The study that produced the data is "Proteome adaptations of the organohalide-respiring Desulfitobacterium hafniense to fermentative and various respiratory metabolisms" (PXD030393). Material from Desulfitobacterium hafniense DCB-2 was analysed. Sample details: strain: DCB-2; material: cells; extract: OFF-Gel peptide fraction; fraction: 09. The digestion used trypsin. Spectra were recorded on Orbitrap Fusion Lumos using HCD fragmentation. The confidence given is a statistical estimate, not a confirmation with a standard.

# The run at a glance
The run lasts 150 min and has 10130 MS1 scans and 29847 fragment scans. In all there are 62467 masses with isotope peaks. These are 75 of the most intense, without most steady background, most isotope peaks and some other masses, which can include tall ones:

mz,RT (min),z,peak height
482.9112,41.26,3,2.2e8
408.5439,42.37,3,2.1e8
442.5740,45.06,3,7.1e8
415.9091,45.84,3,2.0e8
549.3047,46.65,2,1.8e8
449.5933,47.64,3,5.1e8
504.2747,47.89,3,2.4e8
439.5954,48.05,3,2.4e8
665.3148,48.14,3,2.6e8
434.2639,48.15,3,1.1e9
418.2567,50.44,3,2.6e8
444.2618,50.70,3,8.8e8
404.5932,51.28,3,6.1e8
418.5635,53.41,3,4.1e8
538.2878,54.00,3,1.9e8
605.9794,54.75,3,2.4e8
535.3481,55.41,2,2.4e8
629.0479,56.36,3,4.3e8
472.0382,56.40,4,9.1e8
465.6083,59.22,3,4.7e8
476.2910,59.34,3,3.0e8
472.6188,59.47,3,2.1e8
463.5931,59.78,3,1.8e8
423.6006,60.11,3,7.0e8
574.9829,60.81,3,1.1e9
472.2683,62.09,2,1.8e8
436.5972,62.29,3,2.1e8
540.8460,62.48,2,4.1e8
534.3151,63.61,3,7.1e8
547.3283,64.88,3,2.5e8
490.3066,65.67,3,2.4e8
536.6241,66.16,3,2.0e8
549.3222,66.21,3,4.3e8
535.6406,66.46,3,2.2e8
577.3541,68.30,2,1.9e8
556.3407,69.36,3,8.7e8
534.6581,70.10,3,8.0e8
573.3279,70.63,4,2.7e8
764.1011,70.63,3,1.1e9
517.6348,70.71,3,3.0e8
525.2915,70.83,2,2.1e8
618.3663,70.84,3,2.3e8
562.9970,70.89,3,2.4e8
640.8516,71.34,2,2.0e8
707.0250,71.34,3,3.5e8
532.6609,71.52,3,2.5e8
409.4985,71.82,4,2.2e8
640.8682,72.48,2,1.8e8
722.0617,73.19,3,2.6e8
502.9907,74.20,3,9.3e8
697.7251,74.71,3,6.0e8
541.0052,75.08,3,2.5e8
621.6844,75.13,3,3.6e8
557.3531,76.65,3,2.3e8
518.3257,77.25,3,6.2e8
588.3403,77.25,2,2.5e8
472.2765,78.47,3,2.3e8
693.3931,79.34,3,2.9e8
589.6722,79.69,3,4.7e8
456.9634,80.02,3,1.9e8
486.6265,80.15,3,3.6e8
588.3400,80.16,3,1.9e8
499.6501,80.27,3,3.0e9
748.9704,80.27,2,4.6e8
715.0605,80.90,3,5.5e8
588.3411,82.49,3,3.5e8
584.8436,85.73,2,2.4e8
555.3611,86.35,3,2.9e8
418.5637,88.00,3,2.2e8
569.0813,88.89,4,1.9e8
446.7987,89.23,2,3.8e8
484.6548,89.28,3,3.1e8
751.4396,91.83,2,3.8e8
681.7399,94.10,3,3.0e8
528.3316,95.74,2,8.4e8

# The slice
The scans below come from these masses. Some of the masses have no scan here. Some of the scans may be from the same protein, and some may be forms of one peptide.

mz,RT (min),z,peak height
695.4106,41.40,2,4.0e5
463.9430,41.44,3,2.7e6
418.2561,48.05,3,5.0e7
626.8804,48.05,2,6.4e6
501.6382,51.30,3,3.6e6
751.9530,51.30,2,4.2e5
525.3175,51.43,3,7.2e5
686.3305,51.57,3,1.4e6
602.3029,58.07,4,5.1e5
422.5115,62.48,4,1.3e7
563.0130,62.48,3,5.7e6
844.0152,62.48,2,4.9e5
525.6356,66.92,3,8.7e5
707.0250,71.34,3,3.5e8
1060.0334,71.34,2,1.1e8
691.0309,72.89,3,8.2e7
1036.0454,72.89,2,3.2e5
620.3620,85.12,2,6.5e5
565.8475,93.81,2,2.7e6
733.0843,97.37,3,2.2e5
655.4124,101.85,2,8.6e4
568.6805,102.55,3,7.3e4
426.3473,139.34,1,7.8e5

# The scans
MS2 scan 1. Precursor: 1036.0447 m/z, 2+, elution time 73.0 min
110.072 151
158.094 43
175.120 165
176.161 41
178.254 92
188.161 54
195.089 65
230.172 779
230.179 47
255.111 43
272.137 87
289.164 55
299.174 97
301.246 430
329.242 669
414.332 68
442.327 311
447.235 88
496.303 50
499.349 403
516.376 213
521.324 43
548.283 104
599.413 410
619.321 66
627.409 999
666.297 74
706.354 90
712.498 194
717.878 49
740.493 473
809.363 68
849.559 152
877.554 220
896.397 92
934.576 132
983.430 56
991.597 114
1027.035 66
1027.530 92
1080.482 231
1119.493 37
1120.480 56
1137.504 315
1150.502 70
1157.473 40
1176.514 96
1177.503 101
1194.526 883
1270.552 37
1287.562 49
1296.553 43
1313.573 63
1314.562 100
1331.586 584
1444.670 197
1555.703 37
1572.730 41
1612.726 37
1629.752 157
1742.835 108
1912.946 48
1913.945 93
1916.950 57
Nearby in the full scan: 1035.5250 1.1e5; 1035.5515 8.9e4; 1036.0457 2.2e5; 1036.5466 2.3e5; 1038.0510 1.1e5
Fragment ions: 110.072 -> immonium H | 158.094 -> y1-NH3 | 175.120 -> y1 | 195.089 -> internal HG | 230.172 -> tag ion | 272.137 -> y2-NH3 | 289.164 -> y2 | 299.174 -> internal LGQ | 301.246 -> a1 | 329.242 -> b1 | 414.332 -> a2 | 442.327 -> b2 | 447.235 -> y4 | 499.349 -> b3 | 548.283 -> y5 | 599.413 -> a4 | 619.321 -> y6 | 627.409 -> b4 | 666.297 -> y14++ | 706.354 -> y7 | 712.498 -> a5 | 717.878 -> b13-H2O++ | 740.493 -> b5 | 809.363 -> y8 | 849.559 -> a6 | 877.554 -> b6 | 896.397 -> y9 | 934.576 -> b7 | 983.430 -> y10 | 991.597 -> b8 | 1027.035 -> precursor-H2O++ | 1027.530 -> precursor-NH3++ | 1080.482 -> y11 | 1119.493 -> y12-H2O | 1120.480 -> y12-NH3 | 1137.504 -> y12 | 1176.514 -> y13-H2O | 1177.503 -> y13-NH3 | 1194.526 -> y13 | 1313.573 -> y14-H2O | 1314.562 -> y14-NH3 | 1331.586 -> y14 | 1444.670 -> y15 | 1555.703 -> y16-NH3 | 1572.730 -> y16 | 1612.726 -> y17-NH3 | 1629.752 -> y17 | 1742.835 -> y18
Best candidate: (+229.16)-VLGQLHGGPSSCSATGTNR
Certainty: almost certain
Next best: nothing close

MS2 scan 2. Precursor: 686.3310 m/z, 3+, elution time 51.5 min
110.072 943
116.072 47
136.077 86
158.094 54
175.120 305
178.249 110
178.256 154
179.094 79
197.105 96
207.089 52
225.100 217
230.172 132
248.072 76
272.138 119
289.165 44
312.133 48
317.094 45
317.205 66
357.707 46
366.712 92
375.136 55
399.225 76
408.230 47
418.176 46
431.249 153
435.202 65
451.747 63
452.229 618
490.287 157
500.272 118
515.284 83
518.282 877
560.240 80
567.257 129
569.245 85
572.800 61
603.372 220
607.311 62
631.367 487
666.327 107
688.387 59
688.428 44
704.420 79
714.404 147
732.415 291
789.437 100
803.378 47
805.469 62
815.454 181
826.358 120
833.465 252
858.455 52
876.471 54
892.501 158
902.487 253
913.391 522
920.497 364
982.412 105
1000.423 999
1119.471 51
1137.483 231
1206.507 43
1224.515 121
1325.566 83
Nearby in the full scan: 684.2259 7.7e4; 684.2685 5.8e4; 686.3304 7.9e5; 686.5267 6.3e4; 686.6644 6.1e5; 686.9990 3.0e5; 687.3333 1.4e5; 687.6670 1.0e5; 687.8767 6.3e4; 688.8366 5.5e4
Fragment ions: 110.072 -> immonium H | 136.077 -> immonium Y | 158.094 -> y1-NH3 | 175.120 -> y1 | 197.105 -> internal SH-CO | 207.089 -> internal SH-H2O | 225.100 -> internal SH | 230.172 -> tag ion | 248.072 -> internal SC(+57.02) | 272.138 -> y2-NH3 | 289.165 -> y2 | 312.133 -> internal SHS | 317.205 -> b1 | 375.136 -> internal C(+57.02)VD | 431.249 -> b3 | 435.202 -> y3-NH3 | 452.229 -> y3 | 490.287 -> a4 | 500.272 -> b4-H2O | 518.282 -> b4 | 560.240 -> y9-H2O++ | 567.257 -> y4 | 569.245 -> y9++ | 572.800 -> b10++ | 603.372 -> a5 | 607.311 -> b11-H2O++ | 631.367 -> b5 | 666.327 -> y5 | 704.420 -> a6 | 714.404 -> b6-H2O | 732.415 -> b6 | 803.378 -> b14++ | 805.469 -> a7 | 815.454 -> b7-H2O | 826.358 -> y6 | 833.465 -> b7 | 892.501 -> a8 | 902.487 -> b8-H2O | 913.391 -> y7 | 920.497 -> b8 | 982.412 -> y8-H2O | 1000.423 -> y8 | 1119.471 -> y9-H2O | 1137.483 -> y9 | 1206.507 -> y10-H2O | 1224.515 -> y10 | 1325.566 -> y11
Best candidate: (+229.16)-SGGSITTSHSSC(+57.02)VDYNR
Certainty: almost certain
Next best: nothing close

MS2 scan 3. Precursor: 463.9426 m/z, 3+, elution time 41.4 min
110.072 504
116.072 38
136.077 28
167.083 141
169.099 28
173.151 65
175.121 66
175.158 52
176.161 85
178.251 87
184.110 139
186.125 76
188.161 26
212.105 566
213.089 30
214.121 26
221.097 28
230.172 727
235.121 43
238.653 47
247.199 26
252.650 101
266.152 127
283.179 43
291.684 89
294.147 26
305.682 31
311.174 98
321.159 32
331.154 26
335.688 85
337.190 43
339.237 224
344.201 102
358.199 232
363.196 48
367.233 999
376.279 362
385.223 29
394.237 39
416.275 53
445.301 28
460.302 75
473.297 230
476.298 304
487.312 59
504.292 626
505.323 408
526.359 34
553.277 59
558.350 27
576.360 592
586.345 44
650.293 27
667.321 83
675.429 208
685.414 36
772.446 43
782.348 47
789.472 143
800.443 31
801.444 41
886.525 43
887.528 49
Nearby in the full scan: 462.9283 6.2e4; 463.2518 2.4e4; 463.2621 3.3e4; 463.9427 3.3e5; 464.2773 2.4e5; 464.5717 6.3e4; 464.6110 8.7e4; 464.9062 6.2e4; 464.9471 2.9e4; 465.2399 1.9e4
Fragment ions: 110.072 -> immonium H | 184.110 -> internal PN-CO | 186.125 -> internal NV-CO | 212.105 -> internal PN | 214.121 -> internal NV | 230.172 -> tag ion | 235.121 -> internal HP | 252.650 -> b2++ | 311.174 -> internal PNV | 339.237 -> a1 | 358.199 -> b4++ | 367.233 -> b1 | 376.279 -> y1 | 476.298 -> a2 | 487.312 -> y2-H2O | 504.292 -> b2 | 505.323 -> y2 | 558.350 -> y3-H2O | 576.360 -> y3 | 675.429 -> y4 | 772.446 -> y5-NH3 | 789.472 -> y5 | 886.525 -> y6
Best candidate: (+229.16)-HHPNVAEK(+229.16)
Certainty: almost certain
Next best: nothing close

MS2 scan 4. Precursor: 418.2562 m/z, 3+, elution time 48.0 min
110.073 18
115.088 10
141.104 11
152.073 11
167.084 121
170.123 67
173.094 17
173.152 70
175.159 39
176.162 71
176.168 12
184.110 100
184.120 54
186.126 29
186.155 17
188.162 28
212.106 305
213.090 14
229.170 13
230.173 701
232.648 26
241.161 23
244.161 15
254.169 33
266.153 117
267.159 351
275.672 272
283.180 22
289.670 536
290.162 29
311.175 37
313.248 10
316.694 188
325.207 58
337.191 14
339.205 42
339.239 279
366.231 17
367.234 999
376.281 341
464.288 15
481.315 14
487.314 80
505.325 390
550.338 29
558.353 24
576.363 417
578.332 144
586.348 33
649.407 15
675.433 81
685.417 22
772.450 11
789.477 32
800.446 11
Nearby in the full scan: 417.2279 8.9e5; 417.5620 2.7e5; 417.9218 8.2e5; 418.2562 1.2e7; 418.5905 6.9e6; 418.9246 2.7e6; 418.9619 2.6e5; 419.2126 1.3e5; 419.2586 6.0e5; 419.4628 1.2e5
Relative to scan 3, the neutral mass is about 137.06 Da lighter. The peaks in common include scan 3's b1, y1, y2, y3, y4 and y5. Shifted by that mass, divided by the ion's charge: scan 3's b2++ to 184.120 (b1++ here), b4++ to 289.670 (b3++ here).
Fragment ions: 110.073 -> immonium H | 184.110 -> internal PN-CO | 184.120 -> b1++ | 212.106 -> internal PN | 230.173 -> tag ion | 232.648 -> b2++ | 244.161 -> y2-H2O++ | 289.670 -> b3++ | 311.175 -> internal PNV | 339.205 -> b4++ | 339.239 -> a1 | 367.234 -> b1 | 376.281 -> y1 | 464.288 -> b2 | 487.314 -> y2-H2O | 505.325 -> y2 | 550.338 -> a3 | 558.353 -> y3-H2O | 576.363 -> y3 | 578.332 -> b3 | 675.433 -> y4 | 772.450 -> y5-NH3 | 789.477 -> y5
Best candidate: (+229.16)-HPNVAEK(+229.16)
Certainty: almost certain
Next best: nothing close

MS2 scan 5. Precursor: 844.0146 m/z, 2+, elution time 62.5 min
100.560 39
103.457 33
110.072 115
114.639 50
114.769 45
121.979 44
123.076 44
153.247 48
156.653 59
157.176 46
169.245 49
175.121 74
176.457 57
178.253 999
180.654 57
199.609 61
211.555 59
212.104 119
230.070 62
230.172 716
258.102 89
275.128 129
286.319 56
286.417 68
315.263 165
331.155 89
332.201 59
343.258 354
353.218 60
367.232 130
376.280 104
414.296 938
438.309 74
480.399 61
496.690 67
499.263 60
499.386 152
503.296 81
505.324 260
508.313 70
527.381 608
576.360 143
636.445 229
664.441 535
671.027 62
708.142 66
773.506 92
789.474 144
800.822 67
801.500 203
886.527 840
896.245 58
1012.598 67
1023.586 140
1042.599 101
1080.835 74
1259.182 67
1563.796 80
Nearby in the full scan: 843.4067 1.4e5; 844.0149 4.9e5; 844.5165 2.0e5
Compared with scan 3, the neutral mass is about 297.21 Da heavier. Shared peaks include that scan's y1, y2, y3, y5 and y6. Moved by the same mass: scan 3's b1 to 664.441 (b4 here), b2 to 801.500 (b5 here).
Fragment ions: 110.072 -> immonium H | 212.104 -> internal PN | 230.172 -> tag ion | 275.128 -> internal HH | 315.263 -> a1 | 343.258 -> b1 | 376.280 -> y1 | 414.296 -> b2 | 499.386 -> a3 | 503.296 -> y7-H2O++ | 505.324 -> y2 | 527.381 -> b3 | 576.360 -> y3 | 636.445 -> a4 | 664.441 -> b4 | 773.506 -> a5 | 789.474 -> y5 | 801.500 -> b5 | 886.527 -> y6 | 1012.598 -> b7 | 1023.586 -> y7
Best candidate: (+229.16)-IAIHHPNVAEK(+229.16)
Certainty: almost certain
Next best: nothing close

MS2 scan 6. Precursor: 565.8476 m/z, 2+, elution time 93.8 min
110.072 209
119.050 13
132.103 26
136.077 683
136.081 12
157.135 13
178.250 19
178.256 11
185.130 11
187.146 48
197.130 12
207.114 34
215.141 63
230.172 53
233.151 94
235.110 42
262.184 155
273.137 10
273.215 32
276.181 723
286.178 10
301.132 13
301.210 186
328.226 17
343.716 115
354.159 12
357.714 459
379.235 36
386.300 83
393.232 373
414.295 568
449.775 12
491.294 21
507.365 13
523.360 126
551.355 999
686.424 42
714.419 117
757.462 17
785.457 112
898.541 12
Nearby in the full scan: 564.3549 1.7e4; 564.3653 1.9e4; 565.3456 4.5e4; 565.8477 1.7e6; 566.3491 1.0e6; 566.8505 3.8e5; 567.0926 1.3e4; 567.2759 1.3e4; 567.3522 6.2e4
Fragment ions: 110.072 -> immonium H | 132.103 -> y1 | 136.077 -> immonium Y | 157.135 -> internal AL-CO | 185.130 -> internal AL | 207.114 -> internal YA-CO | 215.141 -> y2-H2O | 230.172 -> tag ion | 233.151 -> y2 | 235.110 -> internal YA | 273.137 -> internal HY-CO | 273.215 -> a1 | 286.178 -> internal ALT | 301.132 -> internal HY | 301.210 -> b1 | 328.226 -> y3-H2O | 357.714 -> b4++ | 386.300 -> a2 | 393.232 -> b5++ | 414.295 -> b2 | 449.775 -> b6++ | 491.294 -> b7-H2O++ | 523.360 -> a3 | 551.355 -> b3 | 686.424 -> a4 | 714.419 -> b4 | 757.462 -> a5 | 785.457 -> b5 | 898.541 -> b6
Best candidate: (+229.16)-AIHYALTL
Certainty: almost certain
Next best: nothing close

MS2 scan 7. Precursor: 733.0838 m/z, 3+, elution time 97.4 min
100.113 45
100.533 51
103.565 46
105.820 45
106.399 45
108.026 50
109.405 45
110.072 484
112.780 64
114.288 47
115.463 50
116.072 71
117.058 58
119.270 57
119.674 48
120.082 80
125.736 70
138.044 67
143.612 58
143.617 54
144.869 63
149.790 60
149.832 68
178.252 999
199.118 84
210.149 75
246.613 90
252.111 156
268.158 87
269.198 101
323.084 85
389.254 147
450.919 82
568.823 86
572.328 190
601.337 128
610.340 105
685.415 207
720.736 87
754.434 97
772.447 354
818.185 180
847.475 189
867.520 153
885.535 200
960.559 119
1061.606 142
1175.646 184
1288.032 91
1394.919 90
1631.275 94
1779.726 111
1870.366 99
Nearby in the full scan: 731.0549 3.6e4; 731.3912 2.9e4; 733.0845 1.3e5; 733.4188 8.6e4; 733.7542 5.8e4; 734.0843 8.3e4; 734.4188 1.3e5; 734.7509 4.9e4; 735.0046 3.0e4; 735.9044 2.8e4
Fragment ions: 110.072 -> immonium H | 120.082 -> immonium F | 252.111 -> internal HN | 389.254 -> y3 | 568.823 -> b9++ | 572.328 -> b4 | 601.337 -> y5 | 610.340 -> b10-H2O++ | 685.415 -> b5 | 754.434 -> b6-H2O | 772.447 -> b6 | 847.475 -> y7 | 867.520 -> b7-H2O | 885.535 -> b7 | 960.559 -> y8 | 1061.606 -> y9 | 1175.646 -> y10
Best candidate: (+229.16)-SSPALSLHNTIFVPDTLR
Certainty: almost certain
Next best: nothing close

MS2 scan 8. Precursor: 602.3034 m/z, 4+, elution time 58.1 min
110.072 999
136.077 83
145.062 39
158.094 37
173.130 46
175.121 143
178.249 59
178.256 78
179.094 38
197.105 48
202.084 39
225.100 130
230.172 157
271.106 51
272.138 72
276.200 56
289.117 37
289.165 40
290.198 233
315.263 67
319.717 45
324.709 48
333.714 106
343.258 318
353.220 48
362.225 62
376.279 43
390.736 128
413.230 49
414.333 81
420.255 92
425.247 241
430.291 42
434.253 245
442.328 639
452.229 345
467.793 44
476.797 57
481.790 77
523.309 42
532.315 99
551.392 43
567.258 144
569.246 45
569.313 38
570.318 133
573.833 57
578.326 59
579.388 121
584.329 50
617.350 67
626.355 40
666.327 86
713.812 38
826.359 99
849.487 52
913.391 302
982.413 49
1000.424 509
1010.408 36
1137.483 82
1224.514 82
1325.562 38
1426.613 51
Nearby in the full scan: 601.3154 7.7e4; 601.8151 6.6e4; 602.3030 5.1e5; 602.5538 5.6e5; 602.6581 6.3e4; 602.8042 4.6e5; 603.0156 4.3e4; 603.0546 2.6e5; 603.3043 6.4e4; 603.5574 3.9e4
Relative to scan 2, this peptide measures about 349.21 Da heavier. Shared peaks include that scan's y5, y6, y7, y8, y9, y9++, y10 and y11.
Fragment ions: 110.072 -> immonium H | 136.077 -> immonium Y | 145.062 -> internal SG | 158.094 -> y1-NH3 | 175.121 -> y1 | 197.105 -> internal HS-CO | 202.084 -> internal SGG | 225.100 -> internal HS | 230.172 -> tag ion | 272.138 -> y2-NH3 | 289.117 -> internal SGGS | 289.165 -> y2 | 290.198 -> b3++ | 315.263 -> a1 | 324.709 -> b4-H2O++ | 333.714 -> b4++ | 343.258 -> b1 | 353.220 -> b5-H2O++ | 362.225 -> b5++ | 390.736 -> b6++ | 414.333 -> a2 | 425.247 -> b7-H2O++ | 434.253 -> b7++ | 442.328 -> b2 | 452.229 -> y3 | 481.790 -> b8-H2O++ | 532.315 -> b9-H2O++ | 551.392 -> a3 | 567.258 -> y4 | 569.246 -> y9++ | 579.388 -> b3 | 626.355 -> b11-H2O++ | 666.327 -> y5 | 713.812 -> y12++ | 826.359 -> y6 | 849.487 -> b7-H2O | 913.391 -> y7 | 982.413 -> y8-H2O | 1000.424 -> y8 | 1137.483 -> y9 | 1224.514 -> y10 | 1325.562 -> y11 | 1426.613 -> y12
Best candidate: (+229.16)-LVHSGGSITTSHSSC(+57.02)VDYNR
Certainty: almost certain
Next best: nothing close

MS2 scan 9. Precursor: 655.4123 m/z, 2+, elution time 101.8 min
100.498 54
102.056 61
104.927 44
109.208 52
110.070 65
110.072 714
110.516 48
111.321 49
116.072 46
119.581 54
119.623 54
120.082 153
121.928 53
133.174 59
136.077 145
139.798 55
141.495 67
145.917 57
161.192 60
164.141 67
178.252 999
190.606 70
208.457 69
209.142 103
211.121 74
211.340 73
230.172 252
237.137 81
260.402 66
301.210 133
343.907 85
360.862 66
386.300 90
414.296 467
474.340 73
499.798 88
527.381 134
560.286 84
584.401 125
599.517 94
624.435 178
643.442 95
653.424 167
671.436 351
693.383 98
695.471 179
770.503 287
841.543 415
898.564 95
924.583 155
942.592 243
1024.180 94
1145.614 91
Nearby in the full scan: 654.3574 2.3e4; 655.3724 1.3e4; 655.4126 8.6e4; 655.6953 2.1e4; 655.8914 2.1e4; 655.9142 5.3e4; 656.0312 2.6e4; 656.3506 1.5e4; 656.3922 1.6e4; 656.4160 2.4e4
Fragment ions: 110.072 -> immonium H | 209.142 -> internal HV-CO | 230.172 -> tag ion | 237.137 -> internal HV | 301.210 -> b1 | 386.300 -> a2 | 414.296 -> b2 | 527.381 -> b3 | 584.401 -> b4 | 643.442 -> a5 | 653.424 -> b5-H2O | 671.436 -> b5 | 770.503 -> b6 | 841.543 -> b7 | 924.583 -> b8-H2O | 942.592 -> b8
Best candidate: (+229.16)-AILGSVATHVL
Certainty: almost certain
Next best: nothing close

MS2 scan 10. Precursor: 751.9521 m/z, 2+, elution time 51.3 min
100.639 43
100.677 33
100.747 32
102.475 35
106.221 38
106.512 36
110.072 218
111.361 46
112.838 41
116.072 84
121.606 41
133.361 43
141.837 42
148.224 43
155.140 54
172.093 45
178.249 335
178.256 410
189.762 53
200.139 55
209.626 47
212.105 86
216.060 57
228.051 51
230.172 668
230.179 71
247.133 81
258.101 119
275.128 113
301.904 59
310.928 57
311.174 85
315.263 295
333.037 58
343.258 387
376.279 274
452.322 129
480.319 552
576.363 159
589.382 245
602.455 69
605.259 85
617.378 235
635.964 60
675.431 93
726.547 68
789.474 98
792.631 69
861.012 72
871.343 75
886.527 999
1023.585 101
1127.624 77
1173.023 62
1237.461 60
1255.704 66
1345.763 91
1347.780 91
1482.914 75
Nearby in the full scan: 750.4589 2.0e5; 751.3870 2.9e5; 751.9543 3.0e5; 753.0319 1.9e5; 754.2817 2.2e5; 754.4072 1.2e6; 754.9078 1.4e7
Compared with scan 3, the neutral mass is about 113.08 Da heavier. Shared peaks include that scan's y1, y3, y4, y5 and y6. Moved by the same mass: that scan's b1 to 480.319 (b2 here), b2 to 617.378 (b3 here).
Fragment ions: 110.072 -> immonium H | 212.105 -> internal PN | 230.172 -> tag ion | 247.133 -> internal HH-CO | 275.128 -> internal HH | 311.174 -> internal PNV | 315.263 -> a1 | 343.258 -> b1 | 376.279 -> y1 | 452.322 -> a2 | 480.319 -> b2 | 576.363 -> y3 | 589.382 -> a3 | 617.378 -> b3 | 675.431 -> y4 | 789.474 -> y5 | 886.527 -> y6 | 1023.585 -> y7 | 1127.624 -> b8
Best candidate: (+229.16)-IHHPNVAEK(+229.16)
Certainty: almost certain
Next best: nothing close

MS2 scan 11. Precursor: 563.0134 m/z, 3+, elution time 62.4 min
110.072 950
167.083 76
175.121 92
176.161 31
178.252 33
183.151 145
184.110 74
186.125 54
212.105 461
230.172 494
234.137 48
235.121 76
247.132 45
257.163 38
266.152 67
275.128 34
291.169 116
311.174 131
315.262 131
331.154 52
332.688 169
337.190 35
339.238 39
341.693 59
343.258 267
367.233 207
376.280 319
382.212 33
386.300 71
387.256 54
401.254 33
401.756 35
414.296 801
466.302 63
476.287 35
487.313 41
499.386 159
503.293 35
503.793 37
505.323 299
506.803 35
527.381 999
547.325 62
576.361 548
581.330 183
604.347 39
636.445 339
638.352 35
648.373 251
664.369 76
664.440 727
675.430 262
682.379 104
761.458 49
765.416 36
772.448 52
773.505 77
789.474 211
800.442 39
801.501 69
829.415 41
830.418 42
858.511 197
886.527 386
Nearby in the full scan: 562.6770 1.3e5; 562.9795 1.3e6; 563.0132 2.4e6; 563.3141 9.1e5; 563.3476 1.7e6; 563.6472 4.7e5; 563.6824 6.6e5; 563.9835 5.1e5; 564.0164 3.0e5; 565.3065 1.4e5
The same neutral mass as scan 5, at another charge and at about the same time. Recurring here: that scan's b3, b4, b5, y1, y2, y3, y5 and y6.
Fragment ions: 110.072 -> immonium H | 184.110 -> internal PN-CO | 212.105 -> internal PN | 230.172 -> tag ion | 235.121 -> internal HP | 247.132 -> internal HH-CO | 275.128 -> internal HH | 311.174 -> internal PNV | 315.262 -> a1 | 343.258 -> b1 | 376.280 -> y1 | 382.212 -> internal PNVA | 386.300 -> a2 | 401.254 -> b5++ | 414.296 -> b2 | 487.313 -> y2-H2O | 499.386 -> a3 | 503.293 -> y7-H2O++ | 503.793 -> y7-H2O++ M+1 | 505.323 -> y2 | 506.803 -> b7++ | 527.381 -> b3 | 576.361 -> y3 | 636.445 -> a4 | 664.440 -> b4 | 675.430 -> y4 | 772.448 -> y5-NH3 | 773.505 -> a5 | 789.474 -> y5 | 801.501 -> b5 | 886.527 -> y6
Best candidate: (+229.16)-IAIHHPNVAEK(+229.16)
Certainty: almost certain
Next best: nothing close

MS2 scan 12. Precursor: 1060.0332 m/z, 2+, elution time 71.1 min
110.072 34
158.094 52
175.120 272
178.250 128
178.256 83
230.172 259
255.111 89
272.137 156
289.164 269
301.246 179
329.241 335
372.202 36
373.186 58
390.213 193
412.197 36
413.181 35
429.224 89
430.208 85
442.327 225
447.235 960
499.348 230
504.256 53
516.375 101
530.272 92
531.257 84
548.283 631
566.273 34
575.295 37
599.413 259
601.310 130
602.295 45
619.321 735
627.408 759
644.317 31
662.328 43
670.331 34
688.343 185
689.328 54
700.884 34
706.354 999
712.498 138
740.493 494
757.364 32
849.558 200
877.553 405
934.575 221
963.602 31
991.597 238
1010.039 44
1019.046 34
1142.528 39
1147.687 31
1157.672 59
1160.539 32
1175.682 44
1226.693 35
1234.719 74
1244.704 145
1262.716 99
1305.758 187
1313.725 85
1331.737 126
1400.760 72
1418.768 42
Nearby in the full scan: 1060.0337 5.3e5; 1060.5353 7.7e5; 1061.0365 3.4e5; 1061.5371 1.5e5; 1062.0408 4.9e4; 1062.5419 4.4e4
Compared with scan 1, the neutral mass is about 47.98 Da heavier. The peaks in common include that scan's b7, b8, y1, y2, y4, y5, y6 and y7.
Fragment ions: 110.072 -> immonium H | 158.094 -> y1-NH3 | 175.120 -> y1 | 230.172 -> tag ion | 272.137 -> y2-NH3 | 289.164 -> y2 | 301.246 -> a1 | 329.241 -> b1 | 372.202 -> y3-H2O | 373.186 -> y3-NH3 | 390.213 -> y3 | 429.224 -> y4-H2O | 430.208 -> y4-NH3 | 442.327 -> b2 | 447.235 -> y4 | 499.348 -> b3 | 530.272 -> y5-H2O | 531.257 -> y5-NH3 | 548.283 -> y5 | 599.413 -> a4 | 601.310 -> y6-H2O | 602.295 -> y6-NH3 | 619.321 -> y6 | 627.408 -> b4 | 688.343 -> y7-H2O | 689.328 -> y7-NH3 | 706.354 -> y7 | 712.498 -> a5 | 740.493 -> b5 | 849.558 -> a6 | 877.553 -> b6 | 934.575 -> b7 | 963.602 -> a8 | 991.597 -> b8 | 1147.687 -> a10 | 1157.672 -> b10-H2O | 1175.682 -> b10 | 1234.719 -> a11 | 1244.704 -> b11-H2O | 1262.716 -> b11
Best candidate: (+229.16)-VLGQLHGGPSSC(+47.98)SATGTNR
Certainty: highly likely
Next best: nothing close

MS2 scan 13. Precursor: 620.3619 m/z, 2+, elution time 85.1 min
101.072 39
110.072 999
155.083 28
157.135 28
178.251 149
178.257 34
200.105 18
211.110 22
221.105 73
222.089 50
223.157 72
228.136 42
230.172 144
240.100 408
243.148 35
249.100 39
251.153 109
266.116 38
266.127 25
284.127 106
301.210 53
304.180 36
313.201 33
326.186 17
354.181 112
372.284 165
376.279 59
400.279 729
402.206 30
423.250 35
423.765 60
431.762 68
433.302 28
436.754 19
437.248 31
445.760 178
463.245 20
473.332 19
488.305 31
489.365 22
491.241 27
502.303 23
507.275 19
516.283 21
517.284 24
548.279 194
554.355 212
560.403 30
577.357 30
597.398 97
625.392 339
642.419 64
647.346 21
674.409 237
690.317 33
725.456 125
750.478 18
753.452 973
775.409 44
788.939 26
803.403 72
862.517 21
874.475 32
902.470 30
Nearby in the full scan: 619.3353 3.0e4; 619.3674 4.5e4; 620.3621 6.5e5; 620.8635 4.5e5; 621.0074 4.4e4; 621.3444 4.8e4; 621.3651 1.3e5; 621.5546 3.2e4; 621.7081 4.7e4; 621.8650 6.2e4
Fragment ions: nothing assigned
Best candidate: unidentified

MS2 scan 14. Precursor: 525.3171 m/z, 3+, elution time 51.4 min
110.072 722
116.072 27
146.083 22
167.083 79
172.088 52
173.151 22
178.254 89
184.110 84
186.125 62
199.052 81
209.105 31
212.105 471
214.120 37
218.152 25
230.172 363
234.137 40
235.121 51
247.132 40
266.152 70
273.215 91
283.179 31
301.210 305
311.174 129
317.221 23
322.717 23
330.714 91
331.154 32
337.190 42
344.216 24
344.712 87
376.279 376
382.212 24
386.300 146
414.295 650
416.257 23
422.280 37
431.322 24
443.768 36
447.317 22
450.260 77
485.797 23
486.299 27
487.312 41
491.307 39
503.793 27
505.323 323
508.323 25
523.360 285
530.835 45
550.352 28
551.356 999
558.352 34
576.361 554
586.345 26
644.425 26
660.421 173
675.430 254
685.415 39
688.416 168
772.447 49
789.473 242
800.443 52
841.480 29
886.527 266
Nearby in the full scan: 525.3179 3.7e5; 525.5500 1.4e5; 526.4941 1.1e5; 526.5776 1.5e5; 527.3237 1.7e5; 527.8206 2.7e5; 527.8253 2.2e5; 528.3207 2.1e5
Against scan 10, this peptide measures about 71.04 Da heavier. Recurring here: that scan's y1, y3, y4, y5 and y6. Shifted by that mass: scan 10's b1 to 414.295 (b2 here), b2 to 551.356 (b3 here), b3 to 688.416 (b4 here).
Fragment ions: 110.072 -> immonium H | 184.110 -> internal PN-CO | 186.125 -> internal NV-CO | 212.105 -> internal PN | 214.120 -> internal NV | 230.172 -> tag ion | 235.121 -> internal HP | 273.215 -> a1 | 301.210 -> b1 | 311.174 -> internal PNV | 344.712 -> b4++ | 376.279 -> y1 | 382.212 -> internal PNVA | 386.300 -> a2 | 414.295 -> b2 | 443.768 -> y6++ | 450.260 -> b6++ | 487.312 -> y2-H2O | 505.323 -> y2 | 523.360 -> a3 | 551.356 -> b3 | 558.352 -> y3-H2O | 576.361 -> y3 | 660.421 -> a4 | 675.430 -> y4 | 688.416 -> b4 | 772.447 -> y5-NH3 | 789.473 -> y5 | 886.527 -> y6
Best candidate: (+229.16)-AIHHPNVAEK(+229.16)
Certainty: almost certain
Next best: nothing close

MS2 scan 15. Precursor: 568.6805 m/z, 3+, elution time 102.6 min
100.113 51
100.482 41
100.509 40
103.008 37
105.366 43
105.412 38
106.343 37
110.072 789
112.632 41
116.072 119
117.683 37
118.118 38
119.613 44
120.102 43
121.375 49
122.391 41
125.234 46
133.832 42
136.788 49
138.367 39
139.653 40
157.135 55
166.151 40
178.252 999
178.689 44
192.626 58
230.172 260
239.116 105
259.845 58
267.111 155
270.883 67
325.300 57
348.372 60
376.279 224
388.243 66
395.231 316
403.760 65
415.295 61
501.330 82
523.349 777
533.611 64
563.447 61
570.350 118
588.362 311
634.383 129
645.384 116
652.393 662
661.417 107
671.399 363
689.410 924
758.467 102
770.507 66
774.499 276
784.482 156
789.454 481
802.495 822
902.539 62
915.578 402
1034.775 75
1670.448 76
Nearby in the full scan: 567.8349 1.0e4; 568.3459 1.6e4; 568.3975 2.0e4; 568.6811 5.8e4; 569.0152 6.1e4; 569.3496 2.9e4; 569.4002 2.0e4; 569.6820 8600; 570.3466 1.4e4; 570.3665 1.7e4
Fragment ions: 110.072 -> immonium H | 230.172 -> tag ion | 239.116 -> internal HE-CO | 267.111 -> internal HE | 376.279 -> y1 | 388.243 -> b2 | 395.231 -> y4++ | 501.330 -> b3 | 523.349 -> y2 | 570.350 -> b4-H2O | 588.362 -> b4 | 634.383 -> y3-H2O | 652.393 -> y3 | 661.417 -> a5 | 671.399 -> b5-H2O | 689.410 -> b5 | 774.499 -> a6 | 784.482 -> b6-H2O | 789.454 -> y4 | 802.495 -> b6 | 902.539 -> y5 | 915.578 -> b7
Best candidate: (+229.16)-GTLSTLIHEFK(+229.16)
Certainty: almost certain
Next best: nothing close

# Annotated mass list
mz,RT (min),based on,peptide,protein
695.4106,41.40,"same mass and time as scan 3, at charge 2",(+229.16)-HHPNVAEK(+229.16),"Protease 1 (P15636) of Achromobacter lyticus, a contaminant"
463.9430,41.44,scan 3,(+229.16)-HHPNVAEK(+229.16),"Protease 1 (P15636) of Achromobacter lyticus, a contaminant"
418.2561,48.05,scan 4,(+229.16)-HPNVAEK(+229.16),"Protease 1 (P15636) of Achromobacter lyticus, a contaminant"
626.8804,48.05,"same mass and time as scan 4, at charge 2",(+229.16)-HPNVAEK(+229.16),"Protease 1 (P15636) of Achromobacter lyticus, a contaminant"
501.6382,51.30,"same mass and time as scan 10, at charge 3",(+229.16)-IHHPNVAEK(+229.16),"Protease 1 (P15636) of Achromobacter lyticus, a contaminant"
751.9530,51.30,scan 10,(+229.16)-IHHPNVAEK(+229.16),"Protease 1 (P15636) of Achromobacter lyticus, a contaminant"
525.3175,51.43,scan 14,(+229.16)-AIHHPNVAEK(+229.16),"Protease 1 (P15636) of Achromobacter lyticus, a contaminant"
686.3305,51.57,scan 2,(+229.16)-SGGSITTSHSSC(+57.02)VDYNR,gatB
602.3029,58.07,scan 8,(+229.16)-LVHSGGSITTSHSSC(+57.02)VDYNR,gatB
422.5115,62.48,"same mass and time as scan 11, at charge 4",(+229.16)-IAIHHPNVAEK(+229.16),"Protease 1 (P15636) of Achromobacter lyticus, a contaminant"
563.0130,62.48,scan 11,(+229.16)-IAIHHPNVAEK(+229.16),"Protease 1 (P15636) of Achromobacter lyticus, a contaminant"
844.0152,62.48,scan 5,(+229.16)-IAIHHPNVAEK(+229.16),"Protease 1 (P15636) of Achromobacter lyticus, a contaminant"
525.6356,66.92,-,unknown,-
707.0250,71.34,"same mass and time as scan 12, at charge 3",(+229.16)-VLGQLHGGPSSC(+47.98)SATGTNR,"Protease 1 (P15636) of Achromobacter lyticus, a contaminant"
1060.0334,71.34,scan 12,(+229.16)-VLGQLHGGPSSC(+47.98)SATGTNR,"Protease 1 (P15636) of Achromobacter lyticus, a contaminant"
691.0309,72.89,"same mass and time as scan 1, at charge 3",(+229.16)-VLGQLHGGPSSCSATGTNR,"Protease 1 (P15636) of Achromobacter lyticus, a contaminant"
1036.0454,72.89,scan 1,(+229.16)-VLGQLHGGPSSCSATGTNR,"Protease 1 (P15636) of Achromobacter lyticus, a contaminant"
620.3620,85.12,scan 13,unknown,-
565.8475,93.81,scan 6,(+229.16)-AIHYALTL,UspA domain protein (B8FX47)
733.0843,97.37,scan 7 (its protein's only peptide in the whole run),(+229.16)-SSPALSLHNTIFVPDTLR,Catalase (B8FZL5) (rests on one peptide)
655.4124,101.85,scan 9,(+229.16)-AILGSVATHVL,UspA domain protein (B8FX47)
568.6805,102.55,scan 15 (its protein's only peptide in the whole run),(+229.16)-GTLSTLIHEFK(+229.16),rsmI (rests on one peptide)
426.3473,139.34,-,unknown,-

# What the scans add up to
- Scans 1, 3, 4, 5, 10, 11, 12 and 14: 6 peptides of Protease 1 (P15636, Achromobacter lyticus), a common contaminant. These scans cover residues 350-360 and 410-428 of its 653 residues.
- Scans 2 and 8: 2 peptides of Aspartyl/glutamyl-tRNA(Asn/Gln) amidotransferase subunit B (gatB, B8FXM2). These scans cover residues 131-150 of its 481 residues.
- Scans 6 and 9: 2 peptides of UspA domain protein (Dhaf_0870, B8FX47). These scans cover residues 17-24 and 119-129 of its 140 residues.